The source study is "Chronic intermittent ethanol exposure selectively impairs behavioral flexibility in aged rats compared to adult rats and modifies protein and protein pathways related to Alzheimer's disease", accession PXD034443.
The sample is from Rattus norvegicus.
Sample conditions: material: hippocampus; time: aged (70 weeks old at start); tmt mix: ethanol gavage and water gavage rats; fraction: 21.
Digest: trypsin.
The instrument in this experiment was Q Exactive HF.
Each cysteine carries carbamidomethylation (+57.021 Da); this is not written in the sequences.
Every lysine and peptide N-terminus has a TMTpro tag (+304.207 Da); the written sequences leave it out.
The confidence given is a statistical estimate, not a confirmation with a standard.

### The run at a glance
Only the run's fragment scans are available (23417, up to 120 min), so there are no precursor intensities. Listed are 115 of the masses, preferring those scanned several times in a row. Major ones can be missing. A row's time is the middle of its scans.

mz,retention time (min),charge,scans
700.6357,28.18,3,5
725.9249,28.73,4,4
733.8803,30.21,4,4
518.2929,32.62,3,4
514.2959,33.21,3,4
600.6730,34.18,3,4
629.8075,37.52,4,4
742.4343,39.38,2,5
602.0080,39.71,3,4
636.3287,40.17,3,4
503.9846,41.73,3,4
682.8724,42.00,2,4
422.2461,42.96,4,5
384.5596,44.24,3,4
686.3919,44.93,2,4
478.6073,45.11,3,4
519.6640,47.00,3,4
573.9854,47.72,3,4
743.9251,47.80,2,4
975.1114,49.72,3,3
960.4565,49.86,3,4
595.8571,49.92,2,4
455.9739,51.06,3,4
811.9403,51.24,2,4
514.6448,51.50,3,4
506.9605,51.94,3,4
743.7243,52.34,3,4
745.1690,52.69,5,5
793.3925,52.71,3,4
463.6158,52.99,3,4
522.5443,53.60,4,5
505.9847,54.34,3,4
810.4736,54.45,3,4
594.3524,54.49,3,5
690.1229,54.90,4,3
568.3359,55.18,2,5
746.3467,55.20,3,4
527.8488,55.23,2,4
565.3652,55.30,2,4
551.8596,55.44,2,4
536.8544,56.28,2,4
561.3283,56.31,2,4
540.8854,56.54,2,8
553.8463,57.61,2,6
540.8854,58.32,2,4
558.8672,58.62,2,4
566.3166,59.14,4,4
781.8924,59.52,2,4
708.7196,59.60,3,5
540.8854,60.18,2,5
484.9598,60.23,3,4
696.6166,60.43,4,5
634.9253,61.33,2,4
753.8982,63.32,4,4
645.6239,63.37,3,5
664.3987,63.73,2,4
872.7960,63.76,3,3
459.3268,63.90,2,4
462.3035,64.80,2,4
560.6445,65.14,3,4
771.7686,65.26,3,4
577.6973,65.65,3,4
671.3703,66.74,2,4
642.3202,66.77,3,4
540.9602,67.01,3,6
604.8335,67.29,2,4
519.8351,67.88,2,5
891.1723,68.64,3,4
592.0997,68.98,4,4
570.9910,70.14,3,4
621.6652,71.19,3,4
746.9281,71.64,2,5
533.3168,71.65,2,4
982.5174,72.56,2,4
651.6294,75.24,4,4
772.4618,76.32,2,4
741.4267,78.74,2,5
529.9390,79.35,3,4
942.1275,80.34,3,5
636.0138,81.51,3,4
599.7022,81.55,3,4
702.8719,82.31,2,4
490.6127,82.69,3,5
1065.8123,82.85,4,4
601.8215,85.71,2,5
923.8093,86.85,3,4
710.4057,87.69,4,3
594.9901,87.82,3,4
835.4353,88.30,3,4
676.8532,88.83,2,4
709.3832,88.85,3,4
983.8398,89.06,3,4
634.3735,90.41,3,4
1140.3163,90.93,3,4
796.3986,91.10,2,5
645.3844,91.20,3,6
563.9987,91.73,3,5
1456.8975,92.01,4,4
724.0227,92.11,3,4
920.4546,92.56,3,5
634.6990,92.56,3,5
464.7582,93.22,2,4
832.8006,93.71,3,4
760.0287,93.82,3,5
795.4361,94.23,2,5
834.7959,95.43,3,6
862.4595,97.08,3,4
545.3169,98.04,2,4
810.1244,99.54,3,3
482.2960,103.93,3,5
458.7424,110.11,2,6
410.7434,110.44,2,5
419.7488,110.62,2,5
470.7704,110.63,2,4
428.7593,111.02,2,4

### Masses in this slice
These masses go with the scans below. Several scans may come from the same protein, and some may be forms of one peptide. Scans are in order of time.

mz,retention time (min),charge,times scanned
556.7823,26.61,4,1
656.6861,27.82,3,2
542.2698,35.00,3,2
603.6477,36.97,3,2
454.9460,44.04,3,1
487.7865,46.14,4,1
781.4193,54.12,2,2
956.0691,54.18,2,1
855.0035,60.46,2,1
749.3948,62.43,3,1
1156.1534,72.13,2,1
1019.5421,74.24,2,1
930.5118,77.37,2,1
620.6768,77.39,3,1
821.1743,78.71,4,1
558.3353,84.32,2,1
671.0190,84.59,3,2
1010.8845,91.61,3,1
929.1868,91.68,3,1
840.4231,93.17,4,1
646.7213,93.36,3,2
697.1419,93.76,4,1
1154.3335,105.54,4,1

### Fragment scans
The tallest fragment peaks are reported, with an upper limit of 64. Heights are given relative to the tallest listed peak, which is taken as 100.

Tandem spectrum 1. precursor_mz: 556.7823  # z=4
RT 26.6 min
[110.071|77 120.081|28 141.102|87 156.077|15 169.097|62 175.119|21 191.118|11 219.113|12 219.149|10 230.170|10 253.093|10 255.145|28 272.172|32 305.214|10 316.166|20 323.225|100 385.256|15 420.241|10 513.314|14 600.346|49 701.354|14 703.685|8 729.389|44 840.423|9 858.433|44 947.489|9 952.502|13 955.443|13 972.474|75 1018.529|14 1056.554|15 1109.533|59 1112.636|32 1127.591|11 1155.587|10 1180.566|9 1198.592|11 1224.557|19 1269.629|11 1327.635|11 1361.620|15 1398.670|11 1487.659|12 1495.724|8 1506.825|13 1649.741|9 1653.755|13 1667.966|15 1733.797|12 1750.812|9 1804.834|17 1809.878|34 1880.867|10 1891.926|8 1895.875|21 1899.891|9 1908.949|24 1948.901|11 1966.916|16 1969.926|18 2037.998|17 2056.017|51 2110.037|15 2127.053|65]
Candidate sequences:
  PAFVGSHDHNEESQLPR (confidence 0.99)
Explained peaks: 110.071: imm(H), 120.081: imm(F), 175.119: y1, 255.145: y2-NH3, 272.172: y2, 305.214: cleaved tag, 385.256: y3, 513.314: y4, 600.346: y5, 729.389: y6, 840.423: y7-H2O, 858.433: y7, 955.443: y8-NH3, 972.474: y8, 1109.533: y9, 1224.557: y10, 1361.620: y11, 1487.659: y13-H2O, 1495.724: b11, 1733.797: y15-H2O, 1804.834: y16-H2O

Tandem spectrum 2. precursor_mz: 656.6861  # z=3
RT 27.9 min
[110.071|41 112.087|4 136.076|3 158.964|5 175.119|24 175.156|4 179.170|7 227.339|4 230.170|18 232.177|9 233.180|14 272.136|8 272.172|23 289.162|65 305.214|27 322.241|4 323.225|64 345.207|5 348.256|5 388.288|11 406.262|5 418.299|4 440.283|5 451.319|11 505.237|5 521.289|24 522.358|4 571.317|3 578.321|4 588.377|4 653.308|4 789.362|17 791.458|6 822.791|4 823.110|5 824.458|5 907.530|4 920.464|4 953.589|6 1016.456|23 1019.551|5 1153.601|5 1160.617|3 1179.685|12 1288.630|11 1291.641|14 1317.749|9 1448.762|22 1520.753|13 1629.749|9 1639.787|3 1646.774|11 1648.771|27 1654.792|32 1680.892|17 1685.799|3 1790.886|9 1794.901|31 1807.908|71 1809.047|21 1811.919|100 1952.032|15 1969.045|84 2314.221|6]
Candidate sequences:
  TDKPEHFTDNR (confidence 0.99)
Explained peaks: 110.071: imm(H), 112.087: imm(R-NH3), 175.119: y1, 272.136: y2-NH3, 289.162: y2, 305.214: cleaved tag, 406.262: b1, 505.237: y4, 521.289: b2, 789.362: y6, 953.589: b3, 1179.685: b5

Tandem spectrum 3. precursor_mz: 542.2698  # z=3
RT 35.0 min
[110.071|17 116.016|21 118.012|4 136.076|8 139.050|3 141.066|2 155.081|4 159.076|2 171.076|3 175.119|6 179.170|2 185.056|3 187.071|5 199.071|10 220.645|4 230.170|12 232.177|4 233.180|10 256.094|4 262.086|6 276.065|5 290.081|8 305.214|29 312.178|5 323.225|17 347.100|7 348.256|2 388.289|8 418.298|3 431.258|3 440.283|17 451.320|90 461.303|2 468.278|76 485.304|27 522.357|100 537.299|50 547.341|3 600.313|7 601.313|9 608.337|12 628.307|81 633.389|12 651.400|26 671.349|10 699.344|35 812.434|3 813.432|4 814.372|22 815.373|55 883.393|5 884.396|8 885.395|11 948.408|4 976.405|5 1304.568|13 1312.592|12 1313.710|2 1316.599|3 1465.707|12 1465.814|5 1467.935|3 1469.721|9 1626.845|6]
Candidate sequences:
  YCADCEAK (confidence 0.99)
Explained peaks: 136.076: imm(Y), 159.076: internal AD-CO, 187.071: internal AD, 262.086: internal CE-CO, 276.065: internal DC, 290.081: internal CE, 305.214: cleaved tag, 347.100: internal CAD, 440.283: a1, 451.320: y1, 468.278: b1, 522.357: y2, 600.313: a2, 628.307: b2, 633.389: y3-H2O, 651.400: y3, 671.349: a3, 699.344: b3, 814.372: b4

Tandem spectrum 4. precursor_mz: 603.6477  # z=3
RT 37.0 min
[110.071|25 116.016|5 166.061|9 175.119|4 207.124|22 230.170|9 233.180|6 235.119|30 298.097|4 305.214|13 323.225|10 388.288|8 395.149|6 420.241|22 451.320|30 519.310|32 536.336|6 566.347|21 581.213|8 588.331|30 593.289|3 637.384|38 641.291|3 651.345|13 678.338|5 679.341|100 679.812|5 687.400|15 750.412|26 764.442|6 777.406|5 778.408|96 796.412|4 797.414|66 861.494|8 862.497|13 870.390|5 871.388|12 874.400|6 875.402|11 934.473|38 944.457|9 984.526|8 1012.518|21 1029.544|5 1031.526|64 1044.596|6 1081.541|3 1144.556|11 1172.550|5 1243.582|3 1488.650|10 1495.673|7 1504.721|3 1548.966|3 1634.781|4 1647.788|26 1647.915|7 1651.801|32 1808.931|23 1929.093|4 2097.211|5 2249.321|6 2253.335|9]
Candidate sequences:
  DVCVPHCADK (confidence 0.99)
Explained peaks: 110.071: imm(H), 207.124: internal PH-CO, 235.119: internal PH, 298.097: internal HC, 305.214: cleaved tag, 395.149: internal PHC, 420.241: b1, 451.320: y1, 519.310: b2, 566.347: y2, 581.213: internal PHCAD, 637.384: y3, 651.345: a3, 679.341: b3, 679.812: b9²⁺, 750.412: a4, 778.408: b4, 797.414: y4, 934.473: y5, 984.526: a6, 1012.518: b6, 1031.526: y6, 1144.556: a7, 1172.550: b7, 1243.582: b8, 1808.931: p

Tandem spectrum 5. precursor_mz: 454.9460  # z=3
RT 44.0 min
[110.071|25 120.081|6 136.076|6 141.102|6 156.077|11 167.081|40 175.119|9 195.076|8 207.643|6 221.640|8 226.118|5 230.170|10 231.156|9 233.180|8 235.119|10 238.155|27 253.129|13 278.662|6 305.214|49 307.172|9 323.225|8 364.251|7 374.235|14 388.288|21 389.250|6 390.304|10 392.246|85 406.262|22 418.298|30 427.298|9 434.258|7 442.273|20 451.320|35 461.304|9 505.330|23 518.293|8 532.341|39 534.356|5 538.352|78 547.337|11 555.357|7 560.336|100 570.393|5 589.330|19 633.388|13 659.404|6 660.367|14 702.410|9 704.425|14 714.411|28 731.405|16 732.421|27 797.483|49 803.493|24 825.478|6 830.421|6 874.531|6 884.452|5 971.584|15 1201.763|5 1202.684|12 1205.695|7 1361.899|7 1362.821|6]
Candidate sequences:
  SPASPAPK (confidence 0.95)
Explained peaks: 305.214: cleaved tag, 364.251: a1, 392.246: b1, 451.320: y1, 461.304: a2, 532.341: a3, 560.336: b3, 803.493: y5, 874.531: y6, 971.584: y7, 1362.821: p

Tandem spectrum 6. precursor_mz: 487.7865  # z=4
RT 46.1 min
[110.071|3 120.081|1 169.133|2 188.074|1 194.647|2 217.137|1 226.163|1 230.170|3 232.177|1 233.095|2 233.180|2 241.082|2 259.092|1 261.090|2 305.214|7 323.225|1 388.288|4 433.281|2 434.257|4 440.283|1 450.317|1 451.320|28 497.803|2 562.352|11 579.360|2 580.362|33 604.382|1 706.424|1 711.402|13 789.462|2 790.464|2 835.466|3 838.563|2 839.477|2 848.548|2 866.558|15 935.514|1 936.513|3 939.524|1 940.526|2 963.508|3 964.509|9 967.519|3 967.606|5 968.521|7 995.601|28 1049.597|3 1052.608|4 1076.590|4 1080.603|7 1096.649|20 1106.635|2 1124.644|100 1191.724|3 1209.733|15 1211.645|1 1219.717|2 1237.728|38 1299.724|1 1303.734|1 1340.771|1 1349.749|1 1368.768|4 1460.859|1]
Candidate sequences:
  EKEELMEK (confidence 0.99)
Explained peaks: 226.163: y1²⁺, 233.095: internal ME-CO, 241.082: internal EE-H2O, 259.092: internal EE, 261.090: internal ME, 305.214: cleaved tag, 434.257: b1, 451.320: y1, 562.352: y2-H2O, 580.362: y2, 711.402: y3, 838.563: a2, 848.548: b2-H2O, 866.558: b2, 935.514: y5-H2O, 967.606: a3, 995.601: b3, 1096.649: a4, 1106.635: b4-H2O, 1124.644: b4, 1209.733: a5, 1219.717: b5-H2O, 1237.728: b5, 1340.771: a6, 1368.768: b6

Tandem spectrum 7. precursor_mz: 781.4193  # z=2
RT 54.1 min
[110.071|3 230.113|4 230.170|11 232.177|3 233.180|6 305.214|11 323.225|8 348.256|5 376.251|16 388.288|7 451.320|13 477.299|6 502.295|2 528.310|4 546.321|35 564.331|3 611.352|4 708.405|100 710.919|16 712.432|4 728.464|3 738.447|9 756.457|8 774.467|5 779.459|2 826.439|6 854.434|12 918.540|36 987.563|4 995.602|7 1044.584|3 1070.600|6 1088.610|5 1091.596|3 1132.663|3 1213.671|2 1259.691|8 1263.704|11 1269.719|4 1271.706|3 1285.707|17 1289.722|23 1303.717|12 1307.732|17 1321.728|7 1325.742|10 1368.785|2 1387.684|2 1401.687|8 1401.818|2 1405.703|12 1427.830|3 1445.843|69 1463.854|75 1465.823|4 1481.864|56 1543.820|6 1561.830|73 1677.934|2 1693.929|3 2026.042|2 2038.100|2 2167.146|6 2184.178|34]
Candidate sequences:
  ATS[+79.9663]PLPCK (confidence 0.99)
Explained peaks: 305.214: cleaved tag, 348.256: a1, 376.251: b1, 451.320: y1, 477.299: b2, 546.321: b3-H3PO4, 611.352: y2, 708.405: y3, 756.457: b5-H3PO4, 826.439: a5, 854.434: b5, 918.540: y5, 987.563: y6-H3PO4, 1088.610: y7-H3PO4, 1561.830: p

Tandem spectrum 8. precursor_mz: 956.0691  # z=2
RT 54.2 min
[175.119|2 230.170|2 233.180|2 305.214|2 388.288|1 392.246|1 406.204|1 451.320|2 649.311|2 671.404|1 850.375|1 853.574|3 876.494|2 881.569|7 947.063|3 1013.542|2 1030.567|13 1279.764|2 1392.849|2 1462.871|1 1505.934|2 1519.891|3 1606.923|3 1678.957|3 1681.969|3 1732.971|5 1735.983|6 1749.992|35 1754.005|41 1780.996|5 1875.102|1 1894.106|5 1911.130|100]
Candidate sequences:
  SGKPGPFLLSGSR (confidence 0.99)
Explained peaks: 175.119: y1, 305.214: cleaved tag, 392.246: b1, 406.204: y4, 853.574: a3, 876.494: y8, 881.569: b3, 947.063: p-H2O²⁺, 1013.542: y10-NH3, 1030.567: y10, 1279.764: b7, 1392.849: b8, 1462.871: y11, 1505.934: b9, 1519.891: y12, 1911.130: p

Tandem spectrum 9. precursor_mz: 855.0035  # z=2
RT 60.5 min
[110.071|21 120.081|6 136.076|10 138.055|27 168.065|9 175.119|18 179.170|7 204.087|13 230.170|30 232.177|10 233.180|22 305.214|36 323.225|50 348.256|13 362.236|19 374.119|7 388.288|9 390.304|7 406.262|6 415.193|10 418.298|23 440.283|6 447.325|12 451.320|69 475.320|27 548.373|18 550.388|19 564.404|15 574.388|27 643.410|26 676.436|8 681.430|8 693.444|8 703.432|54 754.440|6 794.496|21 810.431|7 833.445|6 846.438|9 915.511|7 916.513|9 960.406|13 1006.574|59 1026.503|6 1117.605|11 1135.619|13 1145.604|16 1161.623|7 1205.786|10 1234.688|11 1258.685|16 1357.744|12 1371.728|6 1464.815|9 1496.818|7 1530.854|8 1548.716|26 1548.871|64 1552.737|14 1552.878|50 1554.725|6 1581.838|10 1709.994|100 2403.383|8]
Candidate sequences:
  GIVEPDTEIK (confidence 0.99)
Explained peaks: 305.214: cleaved tag, 362.236: b1, 447.325: a2, 451.320: y1, 475.320: b2, 564.404: y2, 574.388: b3, 693.444: y3, 703.432: b4, 794.496: y4, 915.511: b6, 1006.574: y6, 1117.605: y7-H2O, 1135.619: y7, 1145.604: b8, 1234.688: y8, 1258.685: b9

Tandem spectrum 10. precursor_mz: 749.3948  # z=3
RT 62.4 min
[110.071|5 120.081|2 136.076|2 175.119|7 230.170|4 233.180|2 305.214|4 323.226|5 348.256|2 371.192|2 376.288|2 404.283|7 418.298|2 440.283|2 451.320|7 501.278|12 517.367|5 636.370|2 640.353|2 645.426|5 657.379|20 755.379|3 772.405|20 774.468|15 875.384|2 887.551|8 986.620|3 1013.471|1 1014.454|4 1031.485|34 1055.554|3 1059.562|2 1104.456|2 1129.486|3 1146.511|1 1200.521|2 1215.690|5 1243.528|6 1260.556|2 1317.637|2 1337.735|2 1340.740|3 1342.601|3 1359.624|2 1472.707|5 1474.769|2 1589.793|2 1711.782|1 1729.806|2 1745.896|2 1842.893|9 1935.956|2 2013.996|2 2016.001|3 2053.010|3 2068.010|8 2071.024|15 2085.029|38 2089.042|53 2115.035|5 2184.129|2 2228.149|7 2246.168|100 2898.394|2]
Candidate sequences:
  VLQELVNDGSDDRPAGTR (confidence 0.99)
Explained peaks: 175.119: y1, 305.214: cleaved tag, 371.192: internal LQE, 376.288: a1, 404.283: b1, 501.278: y5, 517.367: b2, 640.353: y6-NH3, 645.426: b3, 657.379: y6, 755.379: y7-NH3, 772.405: y7, 774.468: b4, 887.551: b5, 986.620: b6, 1013.471: y10-H2O, 1014.454: y10-NH3, 1031.485: y10, 1129.486: y11-NH3, 1146.511: y11, 1215.690: b8, 1243.528: y12-NH3, 1260.556: y12, 1342.601: y13-NH3, 1359.624: y13, 1472.707: y14, 1474.769: b11, 1589.793: b12, 1729.806: y16, 1745.896: b13, 1842.893: y17, 2246.168: p

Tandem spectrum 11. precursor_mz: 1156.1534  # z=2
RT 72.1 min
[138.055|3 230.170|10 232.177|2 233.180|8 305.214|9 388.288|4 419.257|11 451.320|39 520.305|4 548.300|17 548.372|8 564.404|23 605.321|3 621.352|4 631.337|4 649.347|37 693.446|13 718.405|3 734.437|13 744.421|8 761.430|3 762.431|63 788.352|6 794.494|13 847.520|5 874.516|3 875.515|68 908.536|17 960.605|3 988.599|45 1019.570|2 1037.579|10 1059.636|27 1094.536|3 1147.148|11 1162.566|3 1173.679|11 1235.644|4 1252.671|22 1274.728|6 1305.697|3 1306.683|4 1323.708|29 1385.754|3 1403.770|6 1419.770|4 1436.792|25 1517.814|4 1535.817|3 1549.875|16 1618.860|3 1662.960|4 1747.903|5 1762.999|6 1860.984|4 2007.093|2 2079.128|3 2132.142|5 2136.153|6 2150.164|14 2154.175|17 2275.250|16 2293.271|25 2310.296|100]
Candidate sequences:
  NETIILANTENTELK (confidence 0.99)
Explained peaks: 305.214: cleaved tag, 419.257: b1, 451.320: y1, 520.305: a2, 548.300: b2, 564.404: y2, 621.352: a3, 631.337: b3-H2O, 649.347: b3, 693.446: y3, 734.437: a4, 744.421: b4-H2O, 762.431: b4, 794.494: y4, 847.520: a5, 875.515: b5, 908.536: y5, 960.605: a6, 988.599: b6, 1019.570: y6-H2O, 1037.579: y6, 1059.636: b7, 1147.148: p-H2O²⁺, 1173.679: b8, 1235.644: y8-NH3, 1252.671: y8, 1274.728: b9, 1305.697: y9-H2O, 1306.683: y9-NH3, 1323.708: y9, 1385.754: b10-H2O, 1403.770: b10, 1419.770: y10-NH3, 1436.792: y10, 1517.814: b11, 1549.875: y11, 1618.860: b12, 1662.960: y12, 1747.903: b13, 1860.984: b14

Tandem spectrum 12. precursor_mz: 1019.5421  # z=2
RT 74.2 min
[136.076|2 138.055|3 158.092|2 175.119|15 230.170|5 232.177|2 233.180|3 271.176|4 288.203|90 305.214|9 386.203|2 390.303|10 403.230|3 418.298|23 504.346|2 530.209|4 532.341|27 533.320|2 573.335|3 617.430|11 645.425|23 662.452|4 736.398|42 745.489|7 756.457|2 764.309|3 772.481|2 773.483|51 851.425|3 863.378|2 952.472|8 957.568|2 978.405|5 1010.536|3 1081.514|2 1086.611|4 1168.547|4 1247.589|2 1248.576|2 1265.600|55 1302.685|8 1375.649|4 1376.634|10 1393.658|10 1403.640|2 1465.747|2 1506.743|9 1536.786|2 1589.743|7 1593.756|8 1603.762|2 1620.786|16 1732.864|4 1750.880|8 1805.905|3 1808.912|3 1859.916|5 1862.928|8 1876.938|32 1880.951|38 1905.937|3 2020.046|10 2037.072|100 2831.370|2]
Candidate sequences:
  LNIQPSETDYAVDIR (confidence 0.99)
Explained peaks: 136.076: imm(Y), 158.092: y1-NH3, 175.119: y1, 271.176: y2-NH3, 288.203: y2, 305.214: cleaved tag, 386.203: y3-NH3, 390.303: a1, 403.230: y3, 418.298: b1, 504.346: a2, 530.209: internal PSETD, 532.341: b2, 573.335: y5, 617.430: a3, 645.425: b3, 736.398: y6, 745.489: a4, 756.457: b4-NH3, 773.483: b4, 851.425: y7, 952.472: y8, 957.568: b6, 1010.536: p-H2O²⁺, 1081.514: y9, 1086.611: b7, 1168.547: y10, 1247.589: y11-H2O, 1248.576: y11-NH3, 1265.600: y11, 1302.685: b9, 1375.649: y12-H2O, 1376.634: y12-NH3, 1393.658: y12, 1465.747: b10, 1506.743: y13, 1536.786: b11, 1603.762: y14-NH3, 1620.786: y14, 1732.864: b13-H2O, 1750.880: b13

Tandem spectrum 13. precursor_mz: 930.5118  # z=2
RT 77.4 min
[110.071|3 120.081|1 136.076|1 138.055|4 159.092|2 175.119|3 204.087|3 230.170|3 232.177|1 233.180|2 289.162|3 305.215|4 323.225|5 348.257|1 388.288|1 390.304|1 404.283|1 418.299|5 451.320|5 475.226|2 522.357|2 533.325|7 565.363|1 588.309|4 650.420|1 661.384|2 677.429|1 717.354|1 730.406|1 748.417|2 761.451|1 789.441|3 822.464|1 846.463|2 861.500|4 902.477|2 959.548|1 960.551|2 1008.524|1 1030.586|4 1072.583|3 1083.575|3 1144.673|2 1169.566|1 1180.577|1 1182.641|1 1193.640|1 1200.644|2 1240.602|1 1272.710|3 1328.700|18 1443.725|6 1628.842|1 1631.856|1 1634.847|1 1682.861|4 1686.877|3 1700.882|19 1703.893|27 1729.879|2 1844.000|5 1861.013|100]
Candidate sequences:
  LDGAQGLALEIGENR (confidence 0.90)
Explained peaks: 175.119: y1, 289.162: y2, 305.215: cleaved tag, 390.304: a1, 418.299: b1, 475.226: y4, 533.325: b2, 588.309: y5, 661.384: b4, 717.354: y6, 761.451: a5, 789.441: b5, 846.463: b6, 959.548: b7, 1030.586: b8, 1272.710: b10
Another precursor seems to contribute: DNLTLWTSDMQGDGEEQNK, 3+, precursor 930.46. Ions: 451.320: y1, 565.363: y2, 748.417: b4, 822.464: y4, 861.500: b5, 1008.524: y6, 1180.577: y8

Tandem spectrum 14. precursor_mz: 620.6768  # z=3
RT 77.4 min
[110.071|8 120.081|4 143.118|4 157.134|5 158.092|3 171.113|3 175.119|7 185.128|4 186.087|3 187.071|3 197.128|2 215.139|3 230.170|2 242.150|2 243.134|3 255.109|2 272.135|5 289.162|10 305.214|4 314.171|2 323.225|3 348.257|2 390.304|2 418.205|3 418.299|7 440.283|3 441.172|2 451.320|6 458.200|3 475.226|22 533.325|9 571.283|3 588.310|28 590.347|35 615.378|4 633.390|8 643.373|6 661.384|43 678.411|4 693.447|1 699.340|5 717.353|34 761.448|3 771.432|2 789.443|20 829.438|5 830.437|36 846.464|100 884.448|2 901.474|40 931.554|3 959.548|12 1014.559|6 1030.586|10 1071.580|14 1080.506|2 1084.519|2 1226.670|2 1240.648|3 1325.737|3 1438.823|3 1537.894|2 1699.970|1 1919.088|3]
The same neutral mass as scan 13, at another charge and at about the same time. Shared peaks include that scan's b6, b7, b8, y1, y2, y4, y5 and y6.
Candidate sequences:
  LDGAQGLALEIGENR (confidence 0.99)
Explained peaks: 143.118: internal GL-CO, 157.134: internal LA-CO, 158.092: y1-NH3, 171.113: internal GL, 175.119: y1, 185.128: internal LA, 186.087: internal QG, 187.071: internal GE, 215.139: internal LE-CO, 242.150: internal GLA, 243.134: internal LE, 272.135: y2-NH3, 289.162: y2, 305.214: cleaved tag, 314.171: internal ALE, 390.304: a1, 418.205: y3, 418.299: b1, 458.200: y4-NH3, 475.226: y4, 533.325: b2, 571.283: y5-NH3, 588.310: y5, 590.347: b3, 633.390: a4, 643.373: b4-H2O, 661.384: b4, 699.340: y6-H2O, 717.353: y6, 761.448: a5, 771.432: b5-H2O, 789.443: b5, 829.438: b6-NH3, 830.437: y7, 846.464: b6, 884.448: y8-NH3, 901.474: y8, 931.554: a7, 959.548: b7, 1014.559: y9, 1030.586: b8, 1071.580: y10

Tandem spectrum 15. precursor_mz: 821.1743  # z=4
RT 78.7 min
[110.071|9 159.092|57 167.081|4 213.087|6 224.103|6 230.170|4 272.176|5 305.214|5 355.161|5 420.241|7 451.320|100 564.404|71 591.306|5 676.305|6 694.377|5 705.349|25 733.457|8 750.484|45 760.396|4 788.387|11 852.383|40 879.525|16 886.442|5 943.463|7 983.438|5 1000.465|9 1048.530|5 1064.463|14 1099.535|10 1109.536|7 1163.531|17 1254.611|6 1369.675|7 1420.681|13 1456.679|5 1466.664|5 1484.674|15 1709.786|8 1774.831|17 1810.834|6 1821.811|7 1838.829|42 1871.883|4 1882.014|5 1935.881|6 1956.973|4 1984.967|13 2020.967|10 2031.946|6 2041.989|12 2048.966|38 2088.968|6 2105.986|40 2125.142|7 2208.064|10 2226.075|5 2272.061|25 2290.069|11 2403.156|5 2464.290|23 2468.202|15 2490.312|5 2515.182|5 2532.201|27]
Candidate sequences:
  DNGNM[+15.9949]PDVPSHPQEPLGPSLEWLK (confidence 0.50)
  DNGNM[+15.9949]PDVPSHPQEPLGPSLEWIK (confidence 0.50)
Explained peaks (first sequence): 110.071: imm(H), 159.092: imm(W), 213.087: internal PD, 305.214: cleaved tag, 355.161: internal PQE, 420.241: b1, 451.320: y1, 564.404: y2, 591.306: b3, 676.305: internal PSHPQE, 705.349: b4, 733.457: y3-NH3, 750.484: y3, 788.387: b5-CH4SO, 852.383: b5, 879.525: y4, 1000.465: b7-CH4SO, 1064.463: b7, 1099.535: b8-CH4SO, 1163.531: b8, 1420.681: b11-CH4SO, 1456.679: a11, 1466.664: b11-H2O, 1484.674: b11, 1709.786: b13, 1774.831: b14-CH4SO, 1810.834: a14, 1821.811: b14-NH3, 1838.829: b14, 1871.883: b15-CH4SO, 1935.881: b15, 1984.967: b16-CH4SO, 2020.967: a16, 2031.946: b16-NH3, 2041.989: b17-CH4SO, 2048.966: b16, 2088.968: b17-NH3, 2105.986: b17, 2226.075: b19-CH4SO, 2272.061: b19-H2O, 2290.069: b19, 2403.156: b20, 2468.202: b21-CH4SO, 2515.182: b21-NH3, 2532.201: b21

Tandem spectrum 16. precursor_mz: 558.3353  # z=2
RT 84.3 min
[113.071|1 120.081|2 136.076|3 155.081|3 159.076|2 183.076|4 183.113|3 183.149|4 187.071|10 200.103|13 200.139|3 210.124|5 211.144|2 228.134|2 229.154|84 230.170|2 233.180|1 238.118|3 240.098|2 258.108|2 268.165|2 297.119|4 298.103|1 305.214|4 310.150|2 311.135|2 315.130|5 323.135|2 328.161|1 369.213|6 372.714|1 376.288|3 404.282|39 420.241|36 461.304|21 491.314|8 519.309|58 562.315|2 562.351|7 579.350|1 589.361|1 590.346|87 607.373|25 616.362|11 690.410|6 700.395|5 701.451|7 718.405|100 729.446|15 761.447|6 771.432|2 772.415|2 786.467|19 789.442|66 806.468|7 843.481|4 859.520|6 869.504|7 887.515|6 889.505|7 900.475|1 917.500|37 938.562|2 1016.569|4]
Candidate sequences:
  DVPLGTPL (confidence 0.99)
Explained peaks: 211.144: y2-H2O, 229.154: y2, 268.165: internal PLG, 305.214: cleaved tag, 369.213: y4-H2O, 420.241: b1, 491.314: a2, 519.309: b2, 579.350: y6-H2O, 616.362: b3, 701.451: a4, 729.446: b4, 786.467: b5, 859.520: a6, 869.504: b6-H2O, 887.515: b6

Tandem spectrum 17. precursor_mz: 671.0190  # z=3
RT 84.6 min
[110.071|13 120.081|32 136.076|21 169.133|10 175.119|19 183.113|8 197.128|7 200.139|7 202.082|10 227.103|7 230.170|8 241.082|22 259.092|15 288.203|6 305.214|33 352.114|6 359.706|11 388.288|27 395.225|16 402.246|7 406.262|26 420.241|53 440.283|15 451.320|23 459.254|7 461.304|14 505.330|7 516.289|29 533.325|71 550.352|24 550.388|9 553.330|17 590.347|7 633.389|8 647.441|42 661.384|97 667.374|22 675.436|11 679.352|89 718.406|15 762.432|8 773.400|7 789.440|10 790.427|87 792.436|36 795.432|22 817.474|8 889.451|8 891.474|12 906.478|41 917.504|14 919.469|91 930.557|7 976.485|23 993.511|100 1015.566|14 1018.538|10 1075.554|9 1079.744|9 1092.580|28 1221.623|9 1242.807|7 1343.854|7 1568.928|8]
Candidate sequences:
  DLQEEVSNLYNNIR (confidence 0.99)
Explained peaks: 136.076: imm(Y), 175.119: y1, 202.082: internal SN, 241.082: internal EE-H2O, 259.092: internal EE, 288.203: y2, 305.214: cleaved tag, 402.246: y3, 420.241: b1, 505.330: a2, 516.289: y4, 533.325: b2, 633.389: a3, 661.384: b3, 679.352: y5, 762.432: a4, 773.400: b4-NH3, 790.427: b4, 792.436: y6, 889.451: y7-NH3, 891.474: a5, 906.478: y7, 919.469: b5, 976.485: y8-NH3, 993.511: y8, 1018.538: b6, 1075.554: y9-NH3, 1092.580: y9, 1221.623: y10

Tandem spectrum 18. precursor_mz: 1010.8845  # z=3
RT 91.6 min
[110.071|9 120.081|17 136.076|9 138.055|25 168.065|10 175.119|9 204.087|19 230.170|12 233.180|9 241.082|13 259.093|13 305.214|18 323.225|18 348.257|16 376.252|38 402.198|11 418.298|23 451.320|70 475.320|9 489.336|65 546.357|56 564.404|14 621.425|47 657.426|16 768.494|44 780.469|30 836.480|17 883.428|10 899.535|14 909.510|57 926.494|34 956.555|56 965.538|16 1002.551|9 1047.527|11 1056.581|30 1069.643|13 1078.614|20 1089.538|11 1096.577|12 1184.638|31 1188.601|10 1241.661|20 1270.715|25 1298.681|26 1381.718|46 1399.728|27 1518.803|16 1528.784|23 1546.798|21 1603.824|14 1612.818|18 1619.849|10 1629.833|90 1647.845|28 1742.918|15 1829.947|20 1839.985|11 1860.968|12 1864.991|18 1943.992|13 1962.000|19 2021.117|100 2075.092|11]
Candidate sequences:
  LQPHEFQGGTFTISNLGMFGIK (confidence 0.99)
Explained peaks: 110.071: imm(H), 120.081: imm(F), 305.214: cleaved tag, 418.298: b1, 451.320: y1, 546.357: b2, 564.404: y2, 621.425: y3, 768.494: y4, 780.469: b4, 899.535: y5, 909.510: b5, 956.555: y6, 1056.581: b6, 1069.643: y7, 1184.638: b7, 1241.661: b8, 1270.715: y9, 1298.681: b9, 1381.718: b10-H2O, 1399.728: b10, 1518.803: a11, 1528.784: b11-H2O, 1546.798: b11, 1619.849: a12, 1629.833: b12-H2O, 1647.845: b12, 1742.918: b13-H2O, 1829.947: b14-H2O, 1943.992: b15-H2O, 1962.000: b15, 2075.092: b16

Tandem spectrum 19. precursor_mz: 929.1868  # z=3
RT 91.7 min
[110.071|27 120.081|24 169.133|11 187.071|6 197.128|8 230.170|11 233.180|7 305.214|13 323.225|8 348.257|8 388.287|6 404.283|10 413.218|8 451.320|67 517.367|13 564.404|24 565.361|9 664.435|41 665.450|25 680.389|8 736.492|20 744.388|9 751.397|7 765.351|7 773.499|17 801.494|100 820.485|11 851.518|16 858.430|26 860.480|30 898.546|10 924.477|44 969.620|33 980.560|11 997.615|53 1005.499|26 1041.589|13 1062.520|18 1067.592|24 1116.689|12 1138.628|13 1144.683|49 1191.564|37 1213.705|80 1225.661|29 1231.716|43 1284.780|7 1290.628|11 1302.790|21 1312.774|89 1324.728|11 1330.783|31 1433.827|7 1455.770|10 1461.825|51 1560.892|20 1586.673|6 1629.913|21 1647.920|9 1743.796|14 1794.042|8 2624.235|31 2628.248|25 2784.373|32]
Candidate sequences:
  VIFHPVFSVMVSASEDATIK (confidence 0.99)
Explained peaks: 110.071: imm(H), 120.081: imm(F), 169.133: internal PV-CO, 187.071: internal DA, 197.128: internal PV, 305.214: cleaved tag, 404.283: b1, 451.320: y1, 517.367: b2, 564.404: y2, 664.435: b3, 665.450: y3, 736.492: y4, 773.499: a4, 801.494: b4, 851.518: y5, 898.546: b5, 969.620: a6, 980.560: y6, 997.615: b6, 1067.592: y7, 1116.689: a7, 1138.628: y8, 1144.683: b7, 1213.705: b8-H2O, 1225.661: y9, 1231.716: b8, 1302.790: a9, 1312.774: b9-H2O, 1324.728: y10, 1330.783: b9, 1433.827: a10, 1455.770: y11, 1461.825: b10, 1560.892: b11, 1629.913: b12-H2O, 1647.920: b12

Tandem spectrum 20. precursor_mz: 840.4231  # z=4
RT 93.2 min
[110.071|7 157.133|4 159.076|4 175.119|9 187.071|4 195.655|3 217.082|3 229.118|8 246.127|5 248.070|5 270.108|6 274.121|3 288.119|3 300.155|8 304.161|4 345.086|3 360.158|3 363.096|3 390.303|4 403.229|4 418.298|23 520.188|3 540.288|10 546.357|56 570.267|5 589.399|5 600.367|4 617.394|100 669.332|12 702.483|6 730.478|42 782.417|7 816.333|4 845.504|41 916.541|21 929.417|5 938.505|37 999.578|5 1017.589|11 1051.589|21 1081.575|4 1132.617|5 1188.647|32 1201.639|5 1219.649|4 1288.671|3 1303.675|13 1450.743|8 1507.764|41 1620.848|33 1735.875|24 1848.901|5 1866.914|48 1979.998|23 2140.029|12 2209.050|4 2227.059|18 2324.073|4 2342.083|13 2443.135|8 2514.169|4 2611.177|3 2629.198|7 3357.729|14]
Candidate sequences:
  IQAIDATDSCIMDIGFDHLVGLEHVER (confidence 0.99)
Explained peaks: 110.071: imm(H), 159.076: internal DA-CO, 175.119: y1, 187.071: internal DA, 217.082: internal TD, 229.118: internal ID, 246.127: internal CI-CO, 248.070: internal SC, 270.108: internal DAT-H2O, 274.121: internal CI, 288.119: internal DAT, 300.155: internal AID, 304.161: y2, 345.086: internal DSC-H2O, 360.158: internal IMD, 363.096: internal DSC, 390.303: a1, 403.229: y3, 418.298: b1, 520.188: internal CIMD, 540.288: y4, 546.357: b2, 589.399: a3, 600.367: b3-NH3, 617.394: b3, 669.332: y5, 702.483: a4, 730.478: b4, 782.417: y6, 845.504: b5, 916.541: b6, 938.505: y8, 999.578: b7-H2O, 1017.589: b7, 1051.589: y9, 1132.617: b8, 1188.647: y10, 1201.639: b9-H2O, 1219.649: b9, 1303.675: y11, 1450.743: y12, 1507.764: y13, 1620.848: y14, 1735.875: y15, 1848.901: y16-H2O, 1866.914: y16, 1979.998: y17, 2140.029: y18, 2209.050: y19-H2O, 2227.059: y19, 2324.073: y20-H2O, 2342.083: y20, 2443.135: y21, 2514.169: y22, 2611.177: y23-H2O, 2629.198: y23

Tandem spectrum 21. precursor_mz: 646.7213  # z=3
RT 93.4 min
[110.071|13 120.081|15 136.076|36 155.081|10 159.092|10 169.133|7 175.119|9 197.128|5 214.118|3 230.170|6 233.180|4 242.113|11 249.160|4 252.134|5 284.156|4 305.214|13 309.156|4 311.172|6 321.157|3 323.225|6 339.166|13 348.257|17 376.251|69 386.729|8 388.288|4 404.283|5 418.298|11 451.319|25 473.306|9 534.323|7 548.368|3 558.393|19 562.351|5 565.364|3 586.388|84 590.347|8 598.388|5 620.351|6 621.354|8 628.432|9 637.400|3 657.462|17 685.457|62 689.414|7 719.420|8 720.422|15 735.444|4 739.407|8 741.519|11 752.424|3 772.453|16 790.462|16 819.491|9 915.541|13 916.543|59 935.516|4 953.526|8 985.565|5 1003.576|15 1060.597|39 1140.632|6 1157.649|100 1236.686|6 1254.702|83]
Candidate sequences:
  APLVPPGSPVVNALFR (confidence 0.99)
Explained peaks: 120.081: imm(F), 175.119: y1, 242.113: internal PGS, 252.134: internal PPG, 305.214: cleaved tag, 339.166: internal PPGS, 348.257: a1, 376.251: b1, 473.306: b2, 558.393: a3, 586.388: b3, 620.351: y5, 657.462: a4, 685.457: b4, 719.420: y6, 915.541: y8

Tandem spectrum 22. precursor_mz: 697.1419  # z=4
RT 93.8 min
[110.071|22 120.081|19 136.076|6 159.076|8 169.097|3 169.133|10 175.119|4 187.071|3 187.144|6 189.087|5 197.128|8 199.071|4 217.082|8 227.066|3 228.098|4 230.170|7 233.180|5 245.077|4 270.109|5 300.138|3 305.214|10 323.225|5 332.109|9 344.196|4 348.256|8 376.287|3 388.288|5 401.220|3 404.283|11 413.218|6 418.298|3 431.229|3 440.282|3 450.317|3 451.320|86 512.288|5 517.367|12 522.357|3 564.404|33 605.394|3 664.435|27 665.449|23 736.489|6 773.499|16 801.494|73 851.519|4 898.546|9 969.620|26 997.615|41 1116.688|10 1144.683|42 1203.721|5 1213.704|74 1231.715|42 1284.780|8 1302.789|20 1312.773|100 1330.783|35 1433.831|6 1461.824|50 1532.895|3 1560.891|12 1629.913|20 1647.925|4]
The same neutral mass as scan 19, at another charge, but 2 min later. Recurring here: scan 19's b10, b11, b12, y1, y2, y3, y4 and y5.
Candidate sequences:
  VIFHPVFSVMVSASEDATIK (confidence 0.99)
Explained peaks: 110.071: imm(H), 120.081: imm(F), 159.076: internal SA, 169.133: internal PV-CO, 187.071: internal DA, 189.087: internal SE-CO, 197.128: internal PV, 199.071: internal SE-H2O, 217.082: internal SE, 227.066: internal ED-H2O, 245.077: internal ED, 305.214: cleaved tag, 332.109: internal SED, 344.196: internal PVF, 376.287: a1, 404.283: b1, 431.229: internal PVFS, 451.320: y1, 517.367: b2, 564.404: y2, 664.435: b3, 665.449: y3, 736.489: y4, 773.499: a4, 801.494: b4, 851.519: y5, 898.546: b5, 969.620: a6, 997.615: b6, 1116.688: a7, 1144.683: b7, 1203.721: a8, 1213.704: b8-H2O, 1231.715: b8, 1302.789: a9, 1312.773: b9-H2O, 1330.783: b9, 1433.831: a10, 1461.824: b10, 1532.895: a11, 1560.891: b11, 1629.913: b12-H2O, 1647.925: b12

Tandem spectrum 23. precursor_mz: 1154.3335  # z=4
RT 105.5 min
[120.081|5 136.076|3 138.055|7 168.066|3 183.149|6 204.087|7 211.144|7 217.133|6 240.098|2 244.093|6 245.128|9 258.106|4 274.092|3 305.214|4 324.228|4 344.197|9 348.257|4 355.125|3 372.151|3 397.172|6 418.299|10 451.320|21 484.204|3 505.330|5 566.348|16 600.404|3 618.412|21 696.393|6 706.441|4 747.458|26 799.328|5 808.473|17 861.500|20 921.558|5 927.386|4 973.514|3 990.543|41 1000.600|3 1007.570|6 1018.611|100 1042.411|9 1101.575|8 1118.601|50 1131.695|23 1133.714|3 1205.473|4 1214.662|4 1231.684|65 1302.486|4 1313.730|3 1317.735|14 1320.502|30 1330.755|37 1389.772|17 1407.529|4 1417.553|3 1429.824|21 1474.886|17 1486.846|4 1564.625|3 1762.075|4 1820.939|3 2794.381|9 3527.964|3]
Candidate sequences:
  ISIENEQLVVGSCSPPSDSWEQDYDPFVLPLLEDK (confidence 0.99)
Explained peaks: 120.081: imm(F), 136.076: imm(Y), 183.149: internal LP-CO, 211.144: internal LP, 217.133: internal PF-CO, 240.098: internal EQ-H2O, 244.093: internal EN, 245.128: internal PF, 258.106: internal EQ, 305.214: cleaved tag, 324.228: internal LPL, 344.197: internal PFV, 372.151: internal NEQ, 397.172: internal PPSD, 418.299: b1, 451.320: y1, 484.204: internal PPSDS, 505.330: b2, 566.348: y2, 600.404: b3-H2O, 618.412: b3, 747.458: b4, 808.473: y4, 861.500: b5, 921.558: y5, 973.514: b6-NH3, 990.543: b6, 1000.600: y6-H2O, 1018.611: y6, 1101.575: b7-NH3, 1118.601: b7, 1131.695: y7, 1214.662: b8-NH3, 1231.684: b8, 1313.730: b9-NH3, 1330.755: b9, 1429.824: b10, 1474.886: y10, 1486.846: b11, 1820.939: b14, 2794.381: y21

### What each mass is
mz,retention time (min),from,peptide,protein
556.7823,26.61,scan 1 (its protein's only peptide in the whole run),PAFVGSHDHNEESQLPR,Dickkopf-related protein 3 (Q9ES33) (rests on one peptide)
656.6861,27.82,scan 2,TDKPEHFTDNR,Sirpa
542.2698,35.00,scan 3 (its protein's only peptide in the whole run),YCADCEAK,Smap1 (rests on one peptide)
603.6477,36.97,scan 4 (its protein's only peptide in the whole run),DVCVPHCADK,Megf10 (rests on one peptide)
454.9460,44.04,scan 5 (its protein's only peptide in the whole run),SPASPAPK,Dnaaf2 (rests on one peptide)
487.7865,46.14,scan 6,EKEELMEK,Msn
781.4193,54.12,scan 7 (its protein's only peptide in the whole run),ATS[+79.9663]PLPCK,Isyna1 (rests on one peptide)
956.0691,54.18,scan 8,SGKPGPFLLSGSR,Pafah1b1
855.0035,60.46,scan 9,GIVEPDTEIK,Sirpa
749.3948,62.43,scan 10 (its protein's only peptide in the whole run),VLQELVNDGSDDRPAGTR,Pdlim3 (rests on one peptide)
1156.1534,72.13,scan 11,NETIILANTENTELK,Twf1
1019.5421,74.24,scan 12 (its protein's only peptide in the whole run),LNIQPSETDYAVDIR,Uggt1 (rests on one peptide)
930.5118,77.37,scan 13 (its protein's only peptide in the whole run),LDGAQGLALEIGENR,Pih1d1 (rests on one peptide)
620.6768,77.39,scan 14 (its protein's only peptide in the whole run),LDGAQGLALEIGENR,Pih1d1 (rests on one peptide)
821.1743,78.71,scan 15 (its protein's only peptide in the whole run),DNGNM[+15.9949]PDVPSHPQEPLGPSLEWLK (I or L uncertain),Ndufa3 (rests on one peptide)
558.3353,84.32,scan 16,DVPLGTPL,Dlat
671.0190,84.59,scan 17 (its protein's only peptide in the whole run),DLQEEVSNLYNNIR,Ufl1 (rests on one peptide)
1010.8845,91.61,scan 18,LQPHEFQGGTFTISNLGMFGIK,Dlat
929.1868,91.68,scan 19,VIFHPVFSVMVSASEDATIK,Pafah1b1
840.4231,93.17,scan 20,IQAIDATDSCIMDIGFDHLVGLEHVER,Dmac2l
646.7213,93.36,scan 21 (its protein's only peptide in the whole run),APLVPPGSPVVNALFR,Isyna1 (rests on one peptide)
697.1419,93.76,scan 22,VIFHPVFSVMVSASEDATIK,Pafah1b1
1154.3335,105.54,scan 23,ISIENEQLVVGSCSPPSDSWEQDYDPFVLPLLEDK,Twf1

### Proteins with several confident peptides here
- Scans 2 and 9: 2 peptides of Tyrosine-protein phosphatase non-receptor type substrate 1 (Sirpa, P97710). These scans cover residues 128-137 and 297-307 of its 509 residues.
- Scans 7 and 21: 2 peptides of Inositol-3-phosphate synthase 1 (Isyna1, Q6AYK3). These scans cover residues 466-481 and 522-529 of its 557 residues.
- Scans 8, 19 and 22: 2 peptides of Platelet-activating factor acetylhydrolase IB subunit alpha (Pafah1b1, P63004). These scans cover residues 114-133 and 304-316 of its 410 residues.
- Scans 11 and 23: 2 peptides of Twinfilin-1 (Twf1, Q5RJR2). These scans cover residues 30-64 and 209-223 of its 350 residues.
- Scans 16 and 18: 2 peptides of Dihydrolipoyllysine-residue acetyltransferase component of pyruvate dehydrogenase complex, mitochondrial (Dlat, P08461). These scans cover residues 273-280 and 538-559 of its 632 residues.